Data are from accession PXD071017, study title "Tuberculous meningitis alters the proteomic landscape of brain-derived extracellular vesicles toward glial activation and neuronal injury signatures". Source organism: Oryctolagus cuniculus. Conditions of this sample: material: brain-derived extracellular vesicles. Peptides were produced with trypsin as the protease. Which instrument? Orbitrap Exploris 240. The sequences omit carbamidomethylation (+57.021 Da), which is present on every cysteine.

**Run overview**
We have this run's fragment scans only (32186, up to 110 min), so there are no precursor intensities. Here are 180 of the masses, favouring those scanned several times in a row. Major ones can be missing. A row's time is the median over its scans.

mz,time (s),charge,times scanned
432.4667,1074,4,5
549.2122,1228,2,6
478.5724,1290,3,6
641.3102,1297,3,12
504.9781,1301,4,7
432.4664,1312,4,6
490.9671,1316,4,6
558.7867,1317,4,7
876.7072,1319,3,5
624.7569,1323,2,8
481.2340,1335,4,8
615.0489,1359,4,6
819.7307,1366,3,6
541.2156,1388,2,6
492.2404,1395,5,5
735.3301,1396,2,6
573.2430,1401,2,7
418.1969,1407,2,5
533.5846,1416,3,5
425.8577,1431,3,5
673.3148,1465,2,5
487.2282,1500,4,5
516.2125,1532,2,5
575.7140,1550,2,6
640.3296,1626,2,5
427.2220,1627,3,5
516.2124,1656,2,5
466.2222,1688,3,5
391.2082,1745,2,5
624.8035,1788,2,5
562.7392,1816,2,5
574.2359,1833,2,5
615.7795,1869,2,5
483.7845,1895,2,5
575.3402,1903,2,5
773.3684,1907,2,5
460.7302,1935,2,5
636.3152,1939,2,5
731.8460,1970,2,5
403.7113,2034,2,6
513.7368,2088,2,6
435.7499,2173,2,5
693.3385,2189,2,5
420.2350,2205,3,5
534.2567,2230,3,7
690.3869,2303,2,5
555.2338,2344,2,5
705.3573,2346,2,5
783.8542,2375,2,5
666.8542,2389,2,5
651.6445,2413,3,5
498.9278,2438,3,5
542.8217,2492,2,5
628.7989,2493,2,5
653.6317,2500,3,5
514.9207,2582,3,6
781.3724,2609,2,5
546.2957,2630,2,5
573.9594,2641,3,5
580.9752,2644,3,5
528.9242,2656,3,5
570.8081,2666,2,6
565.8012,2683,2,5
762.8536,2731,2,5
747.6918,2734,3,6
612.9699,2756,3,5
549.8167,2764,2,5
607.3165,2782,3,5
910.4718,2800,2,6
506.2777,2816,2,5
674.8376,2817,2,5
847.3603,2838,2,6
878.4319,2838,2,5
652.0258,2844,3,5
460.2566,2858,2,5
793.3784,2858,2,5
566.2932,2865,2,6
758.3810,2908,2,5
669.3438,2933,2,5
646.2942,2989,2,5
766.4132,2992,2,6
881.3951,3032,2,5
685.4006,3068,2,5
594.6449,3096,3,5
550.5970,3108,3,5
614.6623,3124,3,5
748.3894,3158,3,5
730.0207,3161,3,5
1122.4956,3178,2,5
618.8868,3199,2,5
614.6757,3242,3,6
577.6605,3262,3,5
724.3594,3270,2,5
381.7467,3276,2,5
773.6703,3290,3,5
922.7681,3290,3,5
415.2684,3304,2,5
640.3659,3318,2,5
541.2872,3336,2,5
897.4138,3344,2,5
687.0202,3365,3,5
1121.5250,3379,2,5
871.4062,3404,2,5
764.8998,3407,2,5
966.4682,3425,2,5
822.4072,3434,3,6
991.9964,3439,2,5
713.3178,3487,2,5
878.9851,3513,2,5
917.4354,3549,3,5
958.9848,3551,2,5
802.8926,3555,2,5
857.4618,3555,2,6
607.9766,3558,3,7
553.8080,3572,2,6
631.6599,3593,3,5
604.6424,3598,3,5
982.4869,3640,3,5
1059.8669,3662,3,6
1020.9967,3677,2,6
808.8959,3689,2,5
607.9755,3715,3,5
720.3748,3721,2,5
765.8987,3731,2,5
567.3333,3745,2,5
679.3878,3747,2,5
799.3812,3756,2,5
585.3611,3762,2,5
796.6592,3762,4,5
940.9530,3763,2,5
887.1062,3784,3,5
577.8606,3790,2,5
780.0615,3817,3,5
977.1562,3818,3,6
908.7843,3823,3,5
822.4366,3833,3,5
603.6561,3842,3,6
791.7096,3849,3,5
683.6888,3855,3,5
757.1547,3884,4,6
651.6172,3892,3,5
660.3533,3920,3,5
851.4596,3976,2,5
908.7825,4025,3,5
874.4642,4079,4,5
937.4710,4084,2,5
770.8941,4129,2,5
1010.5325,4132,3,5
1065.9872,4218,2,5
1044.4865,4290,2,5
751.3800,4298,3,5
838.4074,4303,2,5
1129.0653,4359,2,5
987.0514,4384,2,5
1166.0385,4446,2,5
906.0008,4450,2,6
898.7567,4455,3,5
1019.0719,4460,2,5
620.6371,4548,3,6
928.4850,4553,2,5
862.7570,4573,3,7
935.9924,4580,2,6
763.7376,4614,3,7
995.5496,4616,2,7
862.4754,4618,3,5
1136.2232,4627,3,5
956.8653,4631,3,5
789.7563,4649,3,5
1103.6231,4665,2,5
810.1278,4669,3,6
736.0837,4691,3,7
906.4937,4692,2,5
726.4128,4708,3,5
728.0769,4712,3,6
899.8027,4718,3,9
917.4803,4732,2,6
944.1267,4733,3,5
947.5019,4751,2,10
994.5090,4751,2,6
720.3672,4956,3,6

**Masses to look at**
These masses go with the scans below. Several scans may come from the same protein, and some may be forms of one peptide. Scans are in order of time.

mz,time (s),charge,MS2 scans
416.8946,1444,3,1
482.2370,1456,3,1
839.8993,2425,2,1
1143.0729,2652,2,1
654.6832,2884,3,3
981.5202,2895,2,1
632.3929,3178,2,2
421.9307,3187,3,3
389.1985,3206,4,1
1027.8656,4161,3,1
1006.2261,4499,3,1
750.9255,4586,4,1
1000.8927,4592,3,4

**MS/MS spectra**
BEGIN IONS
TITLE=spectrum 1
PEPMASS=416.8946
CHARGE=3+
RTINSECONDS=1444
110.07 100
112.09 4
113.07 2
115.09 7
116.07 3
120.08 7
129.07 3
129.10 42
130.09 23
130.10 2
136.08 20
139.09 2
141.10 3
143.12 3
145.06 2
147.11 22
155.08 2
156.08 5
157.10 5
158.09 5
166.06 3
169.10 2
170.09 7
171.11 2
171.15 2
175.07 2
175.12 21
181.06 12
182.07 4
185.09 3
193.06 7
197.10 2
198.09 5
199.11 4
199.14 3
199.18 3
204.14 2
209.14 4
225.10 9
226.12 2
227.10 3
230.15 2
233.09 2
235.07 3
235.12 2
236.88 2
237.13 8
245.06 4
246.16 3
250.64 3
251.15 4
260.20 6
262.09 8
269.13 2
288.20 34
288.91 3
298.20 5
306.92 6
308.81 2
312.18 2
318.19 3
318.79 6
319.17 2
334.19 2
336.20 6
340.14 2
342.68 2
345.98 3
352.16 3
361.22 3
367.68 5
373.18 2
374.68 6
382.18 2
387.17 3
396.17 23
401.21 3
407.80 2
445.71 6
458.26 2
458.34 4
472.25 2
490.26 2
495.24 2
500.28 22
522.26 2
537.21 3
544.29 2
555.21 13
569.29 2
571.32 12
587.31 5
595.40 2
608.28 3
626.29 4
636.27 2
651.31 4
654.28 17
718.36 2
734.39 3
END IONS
Suggested sequence: HSSQDVHVVLK [near certain, 99%]
From: NSFL1 cofactor p47 (NSFL1C, G1T3Z2)
Annotated peaks: H immonium = 110.07 | y1-18 = 129.10 | b7^2 = 396.17 | y1-17 = 130.09 | y1 = 147.11 | b6 = 654.28 | b5 = 555.21 | b2 = 225.10 | b8^2 = 445.71 | y2 = 260.20 | internal VHV = 336.20 | y5^2 = 298.20 | y4 = 458.34 | a6 = 626.29 | b5-18 = 537.21 | b7-18^2 = 387.17 | internal DVH = 352.16 | y5 = 595.40 | a2 = 197.10 | b6-18 = 636.27 | b9^2 = 495.24

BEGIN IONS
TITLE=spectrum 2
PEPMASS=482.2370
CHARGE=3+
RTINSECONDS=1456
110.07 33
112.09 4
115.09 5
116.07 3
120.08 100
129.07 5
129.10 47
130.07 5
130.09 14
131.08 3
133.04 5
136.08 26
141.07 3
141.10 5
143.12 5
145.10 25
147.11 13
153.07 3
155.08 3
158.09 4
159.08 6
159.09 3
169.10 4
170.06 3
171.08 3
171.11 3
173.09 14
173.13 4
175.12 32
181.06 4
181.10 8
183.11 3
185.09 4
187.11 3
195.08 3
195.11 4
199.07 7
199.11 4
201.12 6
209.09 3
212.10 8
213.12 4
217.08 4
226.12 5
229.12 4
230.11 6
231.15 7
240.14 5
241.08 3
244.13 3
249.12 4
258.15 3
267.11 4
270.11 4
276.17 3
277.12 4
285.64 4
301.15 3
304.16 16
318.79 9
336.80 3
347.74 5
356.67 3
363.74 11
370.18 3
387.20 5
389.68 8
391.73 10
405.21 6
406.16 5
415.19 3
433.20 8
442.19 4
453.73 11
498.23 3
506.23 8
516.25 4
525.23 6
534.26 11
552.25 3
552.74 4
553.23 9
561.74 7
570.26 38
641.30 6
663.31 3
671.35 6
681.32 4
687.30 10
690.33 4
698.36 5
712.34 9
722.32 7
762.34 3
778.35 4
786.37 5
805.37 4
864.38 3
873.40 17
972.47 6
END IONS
Suggested sequence: TAASAAVSVCQHSR [near certain, 99%]
From: Huntingtin (HTT, U3KPH8)
Annotated peaks: H immonium = 110.07 | y1 = 175.12 | a2 = 145.10 | y7 = 873.40 | b2 = 173.09 | y5 = 687.30 | y8 = 972.47 | y6 = 786.37 | C(cam) immonium = 133.04 | b3-18 = 226.12 | R-17 immonium = 112.09 | y1-17 = 158.09 | b2-18 = 155.08 | b3 = 244.13

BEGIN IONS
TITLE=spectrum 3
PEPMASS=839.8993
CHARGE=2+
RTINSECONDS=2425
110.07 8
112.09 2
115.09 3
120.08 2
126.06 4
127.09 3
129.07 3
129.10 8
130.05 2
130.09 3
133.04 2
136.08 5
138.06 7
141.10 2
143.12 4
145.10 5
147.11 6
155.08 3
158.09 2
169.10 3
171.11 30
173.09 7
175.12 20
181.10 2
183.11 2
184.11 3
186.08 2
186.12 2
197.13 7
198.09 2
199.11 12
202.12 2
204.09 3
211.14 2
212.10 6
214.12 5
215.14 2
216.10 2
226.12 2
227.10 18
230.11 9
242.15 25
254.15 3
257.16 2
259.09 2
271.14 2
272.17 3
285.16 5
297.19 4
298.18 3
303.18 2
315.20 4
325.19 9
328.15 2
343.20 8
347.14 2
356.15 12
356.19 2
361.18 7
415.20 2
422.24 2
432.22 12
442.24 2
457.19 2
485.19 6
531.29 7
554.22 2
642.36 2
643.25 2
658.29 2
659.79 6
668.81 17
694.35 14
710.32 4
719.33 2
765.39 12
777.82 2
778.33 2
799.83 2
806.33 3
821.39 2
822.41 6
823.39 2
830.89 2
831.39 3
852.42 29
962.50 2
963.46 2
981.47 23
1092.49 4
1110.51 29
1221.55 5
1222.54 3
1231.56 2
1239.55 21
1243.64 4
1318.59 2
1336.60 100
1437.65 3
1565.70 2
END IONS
Suggested sequence: LGATPEEESAYVAGER [near certain, 99%]
From: NSFL1 cofactor p47 (NSFL1C, G1T3Z2)
Annotated peaks: y12 = 1336.60 | b2 = 171.11 | y10 = 1110.51 | y8 = 852.42 | b3 = 242.15 | y9 = 981.47 | y11 = 1239.55 | y1 = 175.12 | internal PE = 227.10 | y12^2 = 668.81 | y6 = 694.35 | internal TP = 199.11 | y4 = 432.22 | y7 = 765.39 | internal PEE = 356.15 | internal GAT = 230.11 | b4-18 = 325.19 | b4 = 343.20 | internal AT = 173.09 | y5 = 531.29 | y3 = 361.18 | internal PEEE = 485.19 | internal GAT-18 = 212.10 | y12-18^2 = 659.79 | Y immonium = 136.08 | internal AT-28 = 145.10 | y10-18 = 1092.49 | a2 = 143.12 | a4 = 315.20 | y13-18^2 = 710.32 | precursor-17^2 = 831.39 | internal GA = 129.07 | y13 = 1437.65 | internal AT-18 = 155.08 | y4-17 = 415.20 | y9-18 = 963.46 | internal EE = 259.09 | y1-17 = 158.09 | internal TPE = 328.15 | y13^2 = 719.33 | internal TP-18 = 181.10 | b5-18 = 422.24 | precursor-18^2 = 830.89 | R-17 immonium = 112.09 | internal TPEE = 457.19 | y15 = 1565.70

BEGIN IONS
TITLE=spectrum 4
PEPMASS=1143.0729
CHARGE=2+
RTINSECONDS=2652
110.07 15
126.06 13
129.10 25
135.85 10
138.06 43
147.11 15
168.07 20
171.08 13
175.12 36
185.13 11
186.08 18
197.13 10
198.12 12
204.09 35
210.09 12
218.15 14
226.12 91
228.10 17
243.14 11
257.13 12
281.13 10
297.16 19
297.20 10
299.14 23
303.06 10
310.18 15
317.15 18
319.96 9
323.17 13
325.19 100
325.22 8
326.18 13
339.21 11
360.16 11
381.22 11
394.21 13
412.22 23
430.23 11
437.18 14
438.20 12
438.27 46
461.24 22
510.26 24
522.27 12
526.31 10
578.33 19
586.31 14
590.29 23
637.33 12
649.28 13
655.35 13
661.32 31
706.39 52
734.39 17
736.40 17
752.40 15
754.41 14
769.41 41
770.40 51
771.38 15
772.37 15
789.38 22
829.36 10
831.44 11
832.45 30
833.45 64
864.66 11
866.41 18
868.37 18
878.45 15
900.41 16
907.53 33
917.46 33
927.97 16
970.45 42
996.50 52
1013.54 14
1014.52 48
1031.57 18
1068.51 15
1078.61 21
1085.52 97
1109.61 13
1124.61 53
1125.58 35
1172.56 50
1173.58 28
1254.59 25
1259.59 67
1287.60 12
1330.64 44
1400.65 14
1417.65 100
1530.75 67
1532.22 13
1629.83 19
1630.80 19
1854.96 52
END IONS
Suggested sequence: LGSTAPQVLSASSPAQQAENEAK isolated at M+1 [near certain, 99%]
From: NSFL1 cofactor p47 (NSFL1C, G1T3Z2)
Annotated peaks: internal PQV = 325.19 | y14 = 1417.65 | y10 = 1085.52 | y15 = 1530.75 | y12 = 1259.59 | y18 = 1854.96 | y11 = 1172.56 | internal PQVL = 438.27 | y13 = 1330.64 | y9-18 = 970.45 | y6 = 661.32 | y1-18 = 129.10 | b5-18 = 412.22 | y5 = 590.29 | y4 = 461.24 | y7 = 789.38 | internal APQ = 297.16 | y16 = 1629.83 | internal GSTA = 317.15 | b8-18 = 736.40 | y18^2 = 927.97 | y8-17 = 900.41 | y1 = 147.11 | y7-18 = 771.38 | y10-17 = 1068.51 | y7-17 = 772.37 | b8 = 754.41 | y14-17 = 1400.65 | y2 = 218.15 | b7 = 655.35 | b7-18 = 637.33 | b5 = 430.23

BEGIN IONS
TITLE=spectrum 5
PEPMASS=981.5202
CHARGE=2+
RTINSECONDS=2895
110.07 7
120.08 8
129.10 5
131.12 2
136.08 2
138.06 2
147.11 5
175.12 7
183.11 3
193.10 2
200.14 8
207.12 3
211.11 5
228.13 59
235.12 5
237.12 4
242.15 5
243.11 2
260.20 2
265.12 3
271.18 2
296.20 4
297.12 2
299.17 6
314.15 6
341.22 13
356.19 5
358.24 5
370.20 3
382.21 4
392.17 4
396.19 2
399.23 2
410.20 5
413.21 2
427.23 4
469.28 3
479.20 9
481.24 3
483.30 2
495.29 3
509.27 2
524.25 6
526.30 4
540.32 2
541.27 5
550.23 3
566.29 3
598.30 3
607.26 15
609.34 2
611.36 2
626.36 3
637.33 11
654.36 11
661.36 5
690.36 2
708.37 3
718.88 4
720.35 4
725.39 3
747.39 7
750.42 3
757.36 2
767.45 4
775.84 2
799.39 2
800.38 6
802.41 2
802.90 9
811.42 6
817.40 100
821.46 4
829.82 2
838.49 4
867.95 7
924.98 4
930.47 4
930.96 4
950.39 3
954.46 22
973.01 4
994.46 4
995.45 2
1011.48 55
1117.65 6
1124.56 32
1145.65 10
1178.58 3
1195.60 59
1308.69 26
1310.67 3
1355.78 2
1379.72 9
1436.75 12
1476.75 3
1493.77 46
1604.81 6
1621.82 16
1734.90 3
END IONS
Suggested sequence: INIQGGAIALGHPLGASGCR [near certain, 99%]
From: Acetyl-CoA acetyltransferase 2 (ACAT2, G1T671)
Annotated peaks: y8 = 817.40 | b2 = 228.13 | y12 = 1195.60 | y10 = 1011.48 | y16 = 1493.77 | y11 = 1124.56 | y13 = 1308.69 | y9 = 954.46 | y17 = 1621.82 | y6 = 607.26 | b3 = 341.22 | y15 = 1436.75 | b7-17 = 637.33 | b7 = 654.36 | b12 = 1145.65 | y4 = 479.20 | y14 = 1379.72 | y17-17^2 = 802.90 | a2 = 200.14 | y18^2 = 867.95 | H immonium = 110.07 | y1 = 175.12 | y16^2 = 747.39 | y8-17 = 800.38 | internal IQG = 299.17 | y17-17 = 1604.81 | y17^2 = 811.42 | a12 = 1117.65 | internal QGGA = 314.15 | internal NIQ = 356.19 | internal IQ = 242.15 | b2-17 = 211.11 | internal HP = 235.12 | b9 = 838.49 | b8 = 767.45 | y7 = 720.35 | y15^2 = 718.88 | y19^2 = 924.98 | y10-17 = 994.46 | precursor-17^2 = 973.01 | y3 = 392.17 | b5 = 526.30 | y5 = 550.23 | b4 = 469.28 | a7 = 626.36 | b6-17 = 566.29 | y12^2 = 598.30 | y16-17 = 1476.75 | y18 = 1734.90 | internal HP-28 = 207.12 | y12-17 = 1178.58 | y17-18^2 = 802.41 | b5-17 = 509.27 | b14 = 1355.78 | y14^2 = 690.36 | internal NIQG = 413.21 | internal QGG = 243.11 | y8-18 = 799.39

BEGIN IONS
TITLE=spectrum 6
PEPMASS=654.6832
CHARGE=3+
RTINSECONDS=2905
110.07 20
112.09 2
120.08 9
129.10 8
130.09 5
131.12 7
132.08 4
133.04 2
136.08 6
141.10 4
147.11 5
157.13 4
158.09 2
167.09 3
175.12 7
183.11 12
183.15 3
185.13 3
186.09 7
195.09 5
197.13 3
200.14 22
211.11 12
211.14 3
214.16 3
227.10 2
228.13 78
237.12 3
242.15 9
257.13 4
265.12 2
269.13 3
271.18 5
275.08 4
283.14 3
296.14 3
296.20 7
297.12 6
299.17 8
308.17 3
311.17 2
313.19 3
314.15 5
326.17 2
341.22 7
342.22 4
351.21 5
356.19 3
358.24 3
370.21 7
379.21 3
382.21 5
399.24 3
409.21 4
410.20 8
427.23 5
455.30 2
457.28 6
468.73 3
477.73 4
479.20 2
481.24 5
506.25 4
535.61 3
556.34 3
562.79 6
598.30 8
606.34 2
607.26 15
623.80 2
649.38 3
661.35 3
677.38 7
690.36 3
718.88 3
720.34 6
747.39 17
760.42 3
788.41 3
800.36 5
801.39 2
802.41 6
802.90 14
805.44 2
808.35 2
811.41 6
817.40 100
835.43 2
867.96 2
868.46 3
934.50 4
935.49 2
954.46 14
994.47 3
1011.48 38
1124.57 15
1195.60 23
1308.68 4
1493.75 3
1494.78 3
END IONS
Same neutral mass as scan 5, in a different charge state and at about the same time. Recurring here: scan 5's y12^2, y13, y14^2, y15^2, y16, y16^2, y17^2 and y18^2.
Suggested sequence: INIQGGAIALGHPLGASGCR [near certain, 99%]
From: Acetyl-CoA acetyltransferase 2 (ACAT2, G1T671)
Annotated peaks: y8 = 817.40 | b2 = 228.13 | y10 = 1011.48 | y12 = 1195.60 | a2 = 200.14 | H immonium = 110.07 | y16^2 = 747.39 | y11 = 1124.57 | y6 = 607.26 | y17-17^2 = 802.90 | y9 = 954.46 | b2-17 = 211.11 | internal IQ = 242.15 | y12^2 = 598.30 | internal IQG = 299.17 | b3 = 341.22 | y1 = 175.12 | internal QG = 186.09 | y7 = 720.34 | y17^2 = 811.41 | y11^2 = 562.79 | y17-18^2 = 802.41 | internal QGGA = 314.15 | y8-17 = 800.36 | internal GH = 195.09 | y8^2 = 409.21 | y9^2 = 477.73 | internal AI-28 = 157.13 | y10^2 = 506.25 | y13 = 1308.68 | y18^2 isotope = 868.46 | y9-18^2 = 468.73 | internal GH-28 = 167.09 | internal NIQ = 356.19 | internal LGH = 308.17 | y15^2 = 718.88 | internal GAIA = 313.19 | internal IQ-28 = 214.16 | internal PL = 211.14 | internal AI = 185.13 | y14^2 = 690.36 | internal PL-28 = 183.15 | y16 = 1493.75 | internal ALGH = 379.21 | b18-18^2 = 805.44 | C(cam) immonium = 133.04 | y18^2 = 867.96 | y4 = 479.20 | y1-17 = 158.09 | R-17 immonium = 112.09

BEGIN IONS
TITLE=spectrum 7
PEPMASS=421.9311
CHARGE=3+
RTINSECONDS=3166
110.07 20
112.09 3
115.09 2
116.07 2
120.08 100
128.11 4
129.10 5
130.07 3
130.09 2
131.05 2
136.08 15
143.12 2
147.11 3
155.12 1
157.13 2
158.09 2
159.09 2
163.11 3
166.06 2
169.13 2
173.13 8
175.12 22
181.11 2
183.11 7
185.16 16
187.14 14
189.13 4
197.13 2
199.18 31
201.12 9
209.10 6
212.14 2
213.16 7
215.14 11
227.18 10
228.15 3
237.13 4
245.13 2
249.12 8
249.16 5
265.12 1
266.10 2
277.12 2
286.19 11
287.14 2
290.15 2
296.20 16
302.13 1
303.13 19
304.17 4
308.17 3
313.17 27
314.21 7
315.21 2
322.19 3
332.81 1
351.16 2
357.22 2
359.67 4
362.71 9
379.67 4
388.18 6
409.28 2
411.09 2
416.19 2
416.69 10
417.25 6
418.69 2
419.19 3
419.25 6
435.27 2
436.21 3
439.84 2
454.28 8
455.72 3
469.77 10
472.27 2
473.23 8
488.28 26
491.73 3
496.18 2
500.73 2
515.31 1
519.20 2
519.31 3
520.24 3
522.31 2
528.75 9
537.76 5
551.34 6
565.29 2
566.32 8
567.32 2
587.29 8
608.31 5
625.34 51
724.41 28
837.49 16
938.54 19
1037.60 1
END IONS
Suggested sequence: ILVTLVHALER [near certain, 99%]
From: Acetyl-CoA acetyltransferase 2 (ACAT2, G1T671)
Annotated peaks: y5 = 625.34 | a2 = 199.18 | y6 = 724.41 | y5^2 = 313.17 | y4 = 488.28 | y1 = 175.12 | H immonium = 110.07 | y8 = 938.54 | internal LVT-18 = 296.20 | y7 = 837.49 | b2 = 227.18 | y8^2 = 469.77 | y6^2 = 362.71 | internal LVT = 314.21 | y7^2 = 419.25 | y5-17 = 608.31 | internal HAL = 322.19 | internal VHA = 308.17 | R-17 immonium = 112.09 | y9^2 = 519.31 | y1-17 = 158.09 | y2-17 = 287.14 | b4-18 = 409.28

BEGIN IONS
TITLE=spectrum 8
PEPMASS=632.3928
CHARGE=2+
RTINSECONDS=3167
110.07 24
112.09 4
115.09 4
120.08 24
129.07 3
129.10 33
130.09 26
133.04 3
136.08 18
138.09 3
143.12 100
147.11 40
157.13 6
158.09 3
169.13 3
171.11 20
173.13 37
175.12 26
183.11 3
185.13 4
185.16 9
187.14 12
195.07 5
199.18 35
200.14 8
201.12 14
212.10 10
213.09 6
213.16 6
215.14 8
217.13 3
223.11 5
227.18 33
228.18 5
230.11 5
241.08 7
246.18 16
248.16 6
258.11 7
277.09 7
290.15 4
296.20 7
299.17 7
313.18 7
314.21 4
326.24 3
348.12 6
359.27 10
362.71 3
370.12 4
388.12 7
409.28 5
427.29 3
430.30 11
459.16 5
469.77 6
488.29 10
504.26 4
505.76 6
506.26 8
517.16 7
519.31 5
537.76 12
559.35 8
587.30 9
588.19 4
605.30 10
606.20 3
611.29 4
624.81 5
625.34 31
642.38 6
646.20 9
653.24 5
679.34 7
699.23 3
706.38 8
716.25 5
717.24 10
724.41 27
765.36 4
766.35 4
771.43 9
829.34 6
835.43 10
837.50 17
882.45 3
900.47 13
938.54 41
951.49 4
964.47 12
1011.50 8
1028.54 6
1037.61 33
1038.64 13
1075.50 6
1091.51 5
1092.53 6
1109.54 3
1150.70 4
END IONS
Same neutral mass as scan 7, in a different charge state and at about the same time. Recurring here: that scan's y5, y5^2, y6, y6^2, y7, y8, y8^2 and y9^2.
Suggested sequence: ILVTLVHALER [near certain, 99%]
From: Acetyl-CoA acetyltransferase 2 (ACAT2, G1T671)
Annotated peaks: y8 = 938.54 | a2 = 199.18 | y9 = 1037.61 | b2 = 227.18 | y5 = 625.34 | y6 = 724.41 | y1 = 175.12 | H immonium = 110.07 | y7 = 837.50 | y4 = 488.29 | y5^2 = 313.18 | internal LVT-18 = 296.20 | y8^2 = 469.77 | y9^2 = 519.31 | b4-18 = 409.28 | internal LVT = 314.21 | y10 = 1150.70 | R-17 immonium = 112.09 | b4 = 427.29 | y6^2 = 362.71 | y1-17 = 158.09 | b3 = 326.24

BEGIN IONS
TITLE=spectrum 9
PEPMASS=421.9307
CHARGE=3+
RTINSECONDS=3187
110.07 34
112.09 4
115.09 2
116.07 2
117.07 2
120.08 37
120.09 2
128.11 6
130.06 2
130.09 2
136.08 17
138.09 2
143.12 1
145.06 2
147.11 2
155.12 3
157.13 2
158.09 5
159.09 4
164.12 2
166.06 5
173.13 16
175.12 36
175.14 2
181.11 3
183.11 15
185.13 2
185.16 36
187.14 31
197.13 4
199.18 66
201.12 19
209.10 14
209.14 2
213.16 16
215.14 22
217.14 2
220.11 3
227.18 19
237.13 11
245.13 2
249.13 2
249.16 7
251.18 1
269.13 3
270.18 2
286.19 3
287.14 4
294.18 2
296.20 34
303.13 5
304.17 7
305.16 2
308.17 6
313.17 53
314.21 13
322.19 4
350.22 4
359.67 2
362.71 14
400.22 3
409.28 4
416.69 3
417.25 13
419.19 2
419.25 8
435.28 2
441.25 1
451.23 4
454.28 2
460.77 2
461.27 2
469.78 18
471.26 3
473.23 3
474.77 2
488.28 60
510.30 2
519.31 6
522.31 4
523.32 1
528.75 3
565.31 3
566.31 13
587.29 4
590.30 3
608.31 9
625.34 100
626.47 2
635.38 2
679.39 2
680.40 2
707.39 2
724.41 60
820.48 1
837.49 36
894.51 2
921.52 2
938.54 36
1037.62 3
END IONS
Same neutral mass as scan 8, in a different charge state and at about the same time. Shared peaks include that scan's y5^2, y6, y6^2, y7, y8, y8^2, y9 and y9^2.
Suggested sequence: ILVTLVHALER [near certain, 99%]
From: Acetyl-CoA acetyltransferase 2 (ACAT2, G1T671)
Annotated peaks: y5 = 625.34 | a2 = 199.18 | y6 = 724.41 | y4 = 488.28 | y5^2 = 313.17 | y7 = 837.49 | y8 = 938.54 | y1 = 175.12 | internal LV-28 = 185.16 | H immonium = 110.07 | internal LVT-18 = 296.20 | internal TL-28 = 187.14 | internal TL = 215.14 | b2 = 227.18 | internal VT = 201.12 | y8^2 = 469.78 | internal LV = 213.16 | internal VT-28 = 173.13 | internal VT-18 = 183.11 | y6^2 = 362.71 | internal HA = 209.10 | y3 = 417.25 | internal LVT = 314.21 | internal VH = 237.13 | y5-17 = 608.31 | y7^2 = 419.25 | y5-18^2 = 304.17 | y9^2 = 519.31 | internal VHA = 308.17 | y1-17 = 158.09 | internal HALE = 451.23 | y2-17 = 287.14 | internal HAL = 322.19 | internal LVH = 350.22 | internal TL-18 = 197.13 | R-17 immonium = 112.09 | b4-18 = 409.28 | internal HA-28 = 181.11 | y9 = 1037.62 | y4-17 = 471.26 | y3-17 = 400.22 | internal VH-28 = 209.14 | y8-17 = 921.52 | y8-18^2 = 460.77 | internal AL = 185.13 | internal AL-28 = 157.13

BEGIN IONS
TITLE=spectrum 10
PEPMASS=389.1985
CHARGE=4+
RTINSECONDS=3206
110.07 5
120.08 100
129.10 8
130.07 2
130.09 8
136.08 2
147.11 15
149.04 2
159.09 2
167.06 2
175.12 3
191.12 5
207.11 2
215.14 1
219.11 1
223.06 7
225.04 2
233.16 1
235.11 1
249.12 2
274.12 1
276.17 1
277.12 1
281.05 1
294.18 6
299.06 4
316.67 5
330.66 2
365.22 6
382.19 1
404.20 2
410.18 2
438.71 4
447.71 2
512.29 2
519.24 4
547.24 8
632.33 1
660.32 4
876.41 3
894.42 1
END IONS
Suggested sequence: SGQHHIFSFFAFK isolated at M+1 [very likely, 90%]
From: Ankyrin 2 (ANK2, A0A5F9CNS6)
Annotated peaks: F immonium = 120.08 | y1 = 147.11 | y1-17 = 130.09 | y1-18 = 129.10 | b5 = 547.24 | y3 = 365.22 | y2 = 294.18 | H immonium = 110.07 | internal FA-28 = 191.12 | b8-18^2 = 438.71 | b6 = 660.32 | a5 = 519.24 | b8-18 = 876.41 | b6^2 = 330.66 | internal FS-28 = 207.11 | b8^2 = 447.71 | y4 = 512.29 | b4 = 410.18 | b7^2 = 404.20 | internal FA = 219.11 | a4 = 382.19 | y2-18 = 276.17 | b5^2 = 274.12 | internal FS = 235.11 | y10-17^2 = 632.33 | b8 = 894.42

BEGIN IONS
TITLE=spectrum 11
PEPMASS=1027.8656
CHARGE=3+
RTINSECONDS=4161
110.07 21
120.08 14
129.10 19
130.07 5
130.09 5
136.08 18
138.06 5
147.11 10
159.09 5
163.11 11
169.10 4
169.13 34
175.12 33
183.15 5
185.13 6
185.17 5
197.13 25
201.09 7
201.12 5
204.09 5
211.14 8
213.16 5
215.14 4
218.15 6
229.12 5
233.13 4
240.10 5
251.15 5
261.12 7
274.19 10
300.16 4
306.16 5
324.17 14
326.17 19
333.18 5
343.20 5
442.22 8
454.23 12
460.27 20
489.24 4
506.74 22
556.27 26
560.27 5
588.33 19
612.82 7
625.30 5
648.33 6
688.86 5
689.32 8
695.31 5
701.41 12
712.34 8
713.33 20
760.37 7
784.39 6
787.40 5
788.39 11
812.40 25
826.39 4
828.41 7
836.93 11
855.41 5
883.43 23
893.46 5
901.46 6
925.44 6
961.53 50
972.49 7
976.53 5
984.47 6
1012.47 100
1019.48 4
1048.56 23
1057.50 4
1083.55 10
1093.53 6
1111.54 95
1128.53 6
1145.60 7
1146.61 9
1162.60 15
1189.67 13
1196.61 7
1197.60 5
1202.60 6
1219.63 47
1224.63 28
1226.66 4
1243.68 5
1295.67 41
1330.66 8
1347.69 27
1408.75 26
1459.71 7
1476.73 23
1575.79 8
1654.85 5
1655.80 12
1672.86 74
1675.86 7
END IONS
Suggested sequence: no reliable match
Several fragments fit a peptide of similar m/z: SVHPYEVAEVIALPVEQGNSPYLQWVR/3 at m/z 1027.53, with y1 = 175.12 | y2 = 274.19 | b3 = 324.17 | y3 = 460.27 | y5 = 701.41 | b6 = 713.33 | b7 = 812.40 | b8 = 883.43 | y7 = 961.53 | b9 = 1012.47 | y8 = 1048.56 | b10 = 1111.54 | y9 = 1162.60 | y10 = 1219.63 | b11 = 1224.63 | b12 = 1295.67 | y11 = 1347.69 | b13 = 1408.75 | y12 = 1476.73 | y13 = 1575.79

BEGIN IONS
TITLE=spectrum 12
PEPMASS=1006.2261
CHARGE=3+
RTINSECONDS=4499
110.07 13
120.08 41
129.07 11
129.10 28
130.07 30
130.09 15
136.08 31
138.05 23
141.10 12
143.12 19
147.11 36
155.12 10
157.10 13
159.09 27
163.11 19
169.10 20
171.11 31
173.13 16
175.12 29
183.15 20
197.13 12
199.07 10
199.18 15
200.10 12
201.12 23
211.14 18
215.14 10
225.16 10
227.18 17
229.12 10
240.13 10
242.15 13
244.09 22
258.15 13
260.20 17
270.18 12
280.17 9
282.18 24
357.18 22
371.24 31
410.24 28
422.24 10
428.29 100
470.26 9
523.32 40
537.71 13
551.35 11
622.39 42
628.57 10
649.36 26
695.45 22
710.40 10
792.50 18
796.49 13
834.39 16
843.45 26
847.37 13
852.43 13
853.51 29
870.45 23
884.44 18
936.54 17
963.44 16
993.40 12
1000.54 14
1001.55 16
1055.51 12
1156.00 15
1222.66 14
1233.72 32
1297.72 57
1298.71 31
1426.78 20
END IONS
Suggested sequence: GLVPLAQIVSWAQAGVEPSIM(+15.99)GTGPIPAIK [very likely, 90%]
From: Acetyl-CoA acetyltransferase 2 (ACAT2, G1T671)
Annotated peaks: y4 = 428.29 | y13 = 1297.72 | internal PLAQIV = 622.39 | internal PLAQI = 523.32 | y1 = 147.11 | y13-64 = 1233.72 | b2 = 171.11 | y9 = 853.51 | y1-18 = 129.10 | internal PLAQ = 410.24 | W immonium = 159.09 | y13^2 = 649.36 | internal PLA = 282.18 | internal AGVE = 357.18 | y7 = 695.45 | y14 = 1426.78 | a2 = 143.12 | b8 = 792.50 | y2 = 260.20 | y10 isotope = 1001.55 | y1-17 = 130.09 | y10 = 1000.54 | y8 = 796.49 | b3 = 270.18 | b6 = 551.35

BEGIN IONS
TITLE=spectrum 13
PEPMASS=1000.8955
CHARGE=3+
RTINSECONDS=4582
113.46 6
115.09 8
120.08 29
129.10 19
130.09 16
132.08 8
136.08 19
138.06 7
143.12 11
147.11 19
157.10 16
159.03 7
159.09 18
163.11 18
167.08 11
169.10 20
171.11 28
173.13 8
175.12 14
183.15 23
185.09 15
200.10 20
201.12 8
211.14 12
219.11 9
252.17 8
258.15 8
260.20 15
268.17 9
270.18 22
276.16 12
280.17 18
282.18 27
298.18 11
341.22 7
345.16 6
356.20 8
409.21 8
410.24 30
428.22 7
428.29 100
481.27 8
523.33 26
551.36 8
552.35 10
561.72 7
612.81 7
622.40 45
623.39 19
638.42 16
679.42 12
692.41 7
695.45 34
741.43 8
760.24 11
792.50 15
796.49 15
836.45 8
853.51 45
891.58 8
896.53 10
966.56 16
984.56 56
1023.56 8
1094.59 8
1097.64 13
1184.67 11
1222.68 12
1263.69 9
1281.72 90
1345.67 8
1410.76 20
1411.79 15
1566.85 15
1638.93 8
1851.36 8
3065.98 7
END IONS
Relative to scan 12, the neutral mass is about 15.99 Da lighter. Recurring here: scan 12's b6, b8, y1, y2, y4, y7, y8 and y9. Shifted by that mass: that scan's y10 to 984.56, y13 to 1281.72, y14 to 1410.76.
Suggested sequence: GLVPLAQIVSWAQAGVEPSIMGTGPIPAIK [near certain, 99%]
From: Acetyl-CoA acetyltransferase 2 (ACAT2, G1T671)
Annotated peaks: y4 = 428.29 | y13 = 1281.72 | y10 = 984.56 | y9 = 853.51 | internal PLAQIV = 622.40 | y7 = 695.45 | internal PLAQ = 410.24 | b2 = 171.11 | internal PLA = 282.18 | internal PLAQI = 523.33 | internal PL-28 = 183.15 | b3 = 270.18 | internal PA = 169.10 | internal AQ = 200.10 | y14 = 1410.76 | y1-18 = 129.10 | y1 = 147.11 | W immonium = 159.09 | internal PSI-18 = 280.17 | y6 = 638.42 | y10-18 = 966.56 | y1-17 = 130.09 | internal GV = 157.10 | y16 = 1566.85 | internal PS = 185.09 | y8 = 796.49 | b8 = 792.50 | y2 = 260.20 | y11 = 1097.64 | b7 = 679.42 | internal PL = 211.14 | internal PS-18 = 167.08 | internal PSI = 298.18 | a2 = 143.12 | y12 = 1184.67 | internal GPI = 268.17 | b9 = 891.58 | internal SI = 201.12 | b3-18 = 252.17 | internal SI-28 = 173.13 | b6 = 551.36 | internal QIV = 341.22 | internal SWA = 345.16

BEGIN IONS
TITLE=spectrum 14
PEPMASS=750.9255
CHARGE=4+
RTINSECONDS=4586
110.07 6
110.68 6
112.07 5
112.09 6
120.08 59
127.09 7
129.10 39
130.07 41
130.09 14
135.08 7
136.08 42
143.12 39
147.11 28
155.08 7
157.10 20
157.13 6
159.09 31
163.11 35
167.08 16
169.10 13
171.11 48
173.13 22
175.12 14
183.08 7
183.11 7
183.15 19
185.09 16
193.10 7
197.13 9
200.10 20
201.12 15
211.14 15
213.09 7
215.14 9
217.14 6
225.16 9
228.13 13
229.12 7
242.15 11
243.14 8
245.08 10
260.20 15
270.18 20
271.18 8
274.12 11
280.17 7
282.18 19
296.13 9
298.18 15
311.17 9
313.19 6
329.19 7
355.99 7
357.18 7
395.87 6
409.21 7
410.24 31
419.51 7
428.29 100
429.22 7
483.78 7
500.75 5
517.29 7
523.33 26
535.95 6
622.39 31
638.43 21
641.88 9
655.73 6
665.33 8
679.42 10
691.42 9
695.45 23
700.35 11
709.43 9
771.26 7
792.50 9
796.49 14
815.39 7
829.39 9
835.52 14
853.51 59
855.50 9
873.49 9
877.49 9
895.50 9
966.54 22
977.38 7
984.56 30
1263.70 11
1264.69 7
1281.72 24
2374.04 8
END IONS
The same neutral mass as scan 13, at another charge and at about the same time. The peaks in common include that scan's y2, y4, y6, y7, y8, y9, y10 and y13.
Suggested sequence: GLVPLAQIVSWAQAGVEPSIMGTGPIPAIK [very likely, 90%]
From: Acetyl-CoA acetyltransferase 2 (ACAT2, G1T671)
Annotated peaks: y4 = 428.29 | y9 = 853.51 | b2 = 171.11 | a2 = 143.12 | y1-18 = 129.10 | W immonium = 159.09 | internal PLAQ = 410.24 | y10 = 984.56 | y1 = 147.11 | internal PLAQI = 523.33 | y13 = 1281.72 | y7 = 695.45 | y10-18 = 966.54 | y6 = 638.43 | b3 = 270.18 | internal PLA = 282.18 | internal PSI = 298.18 | y2 = 260.20 | y1-17 = 130.09 | y8 = 796.49 | internal AGV = 228.13 | y13-18 = 1263.70 | b7 = 679.42 | b8 = 792.50 | y10-18^2 = 483.78 | y13-17 = 1264.69 | internal AGVE = 357.18 | internal PSI-18 = 280.17 | internal LAQ = 313.19

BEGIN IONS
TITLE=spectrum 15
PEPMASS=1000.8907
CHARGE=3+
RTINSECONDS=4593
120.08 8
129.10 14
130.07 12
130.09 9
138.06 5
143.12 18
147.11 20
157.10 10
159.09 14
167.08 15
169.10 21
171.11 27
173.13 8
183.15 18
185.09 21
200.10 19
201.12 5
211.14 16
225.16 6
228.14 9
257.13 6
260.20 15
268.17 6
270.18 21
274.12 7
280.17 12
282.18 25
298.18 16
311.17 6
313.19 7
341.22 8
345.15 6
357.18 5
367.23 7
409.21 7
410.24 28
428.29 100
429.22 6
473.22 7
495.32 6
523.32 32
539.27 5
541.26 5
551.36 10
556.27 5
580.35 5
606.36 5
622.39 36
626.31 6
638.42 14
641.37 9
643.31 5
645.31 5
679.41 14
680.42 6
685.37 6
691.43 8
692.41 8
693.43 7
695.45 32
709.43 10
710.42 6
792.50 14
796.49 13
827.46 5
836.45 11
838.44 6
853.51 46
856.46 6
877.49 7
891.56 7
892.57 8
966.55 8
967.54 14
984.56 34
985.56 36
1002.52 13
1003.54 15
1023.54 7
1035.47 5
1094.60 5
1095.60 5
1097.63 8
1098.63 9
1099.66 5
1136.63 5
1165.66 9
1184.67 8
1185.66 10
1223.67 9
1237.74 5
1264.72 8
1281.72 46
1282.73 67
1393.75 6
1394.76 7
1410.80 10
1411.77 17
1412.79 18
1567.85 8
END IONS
The same precursor as scan 13 and at about the same time. The peaks in common include scan 13's y6, y7, y8, y9, y10, y11, y12 and y13.
Suggested sequence: GLVPLAQIVSWAQAGVEPSIMGTGPIPAIK [near certain, 99%]
From: Acetyl-CoA acetyltransferase 2 (ACAT2, G1T671)
Annotated peaks: y4 = 428.29 | y13 isotope = 1282.73 | y13 = 1281.72 | y9 = 853.51 | internal PLAQIV = 622.39 | y10 isotope = 985.56 | y10 = 984.56 | y7 = 695.45 | internal PLAQI = 523.32 | internal PLAQ = 410.24 | b2 = 171.11 | internal PLA = 282.18 | b3 = 270.18 | internal PA = 169.10 | internal PS = 185.09 | y1 = 147.11 | internal AQ = 200.10 | internal PL-28 = 183.15 | a2 = 143.12 | internal PL = 211.14 | internal PSI = 298.18 | y2 = 260.20 | y20-17^2 = 1003.54 | internal PS-18 = 167.08 | W immonium = 159.09 | y6 = 638.42 | b8 = 792.50 | b7 = 679.41 | y1-18 = 129.10 | y8 = 796.49 | internal PSI-18 = 280.17 | internal GV = 157.10 | b6 = 551.36 | y12 isotope = 1185.66 | y13^2 = 641.37 | y11 isotope = 1098.63 | internal AGV = 228.14 | y1-17 = 130.09 | y10-18 = 966.55 | y12 = 1184.67 | internal SI-28 = 173.13 | y11 = 1097.63 | internal QIV = 341.22 | b4 = 367.23 | b9 = 891.56 | internal LAQ = 313.19 | internal SWAQ = 473.22 | y14-17 isotope = 1394.76 | internal SW = 274.12 | internal QAG = 257.13 | internal GPI = 268.17 | internal SWA = 345.15 | y14-17 = 1393.75 | internal SI = 201.12 | internal AGVE = 357.18

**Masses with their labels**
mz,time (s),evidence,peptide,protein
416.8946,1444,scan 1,HSSQDVHVVLK,NSFL1C
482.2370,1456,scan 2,TAASAAVSVCQHSR,HTT
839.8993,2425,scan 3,LGATPEEESAYVAGER,NSFL1C
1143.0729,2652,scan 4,LGSTAPQVLSASSPAQQAENEAK isolated at M+1,NSFL1C
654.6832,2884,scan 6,INIQGGAIALGHPLGASGCR,ACAT2
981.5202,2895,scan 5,INIQGGAIALGHPLGASGCR,ACAT2
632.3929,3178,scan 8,ILVTLVHALER,ACAT2
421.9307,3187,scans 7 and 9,ILVTLVHALER,ACAT2
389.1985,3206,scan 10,SGQHHIFSFFAFK isolated at M+1,ANK2
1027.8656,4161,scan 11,no label,-
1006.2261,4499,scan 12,GLVPLAQIVSWAQAGVEPSIM(+15.99)GTGPIPAIK,ACAT2
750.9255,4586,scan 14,GLVPLAQIVSWAQAGVEPSIMGTGPIPAIK,ACAT2
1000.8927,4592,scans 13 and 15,GLVPLAQIVSWAQAGVEPSIMGTGPIPAIK,ACAT2

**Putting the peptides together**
- Scans 1, 3 and 4: 3 peptides of NSFL1 cofactor p47 (NSFL1C, G1T3Z2). These scans cover residues 160-175, 178-188 and 263-285 of its 373 residues.
- Scans 5, 6, 7, 8, 9, 12, 13, 14 and 15: 3 peptides of Acetyl-CoA acetyltransferase 2 (ACAT2, G1T671). These scans cover residues 273-302 and 342-372 of its 397 residues.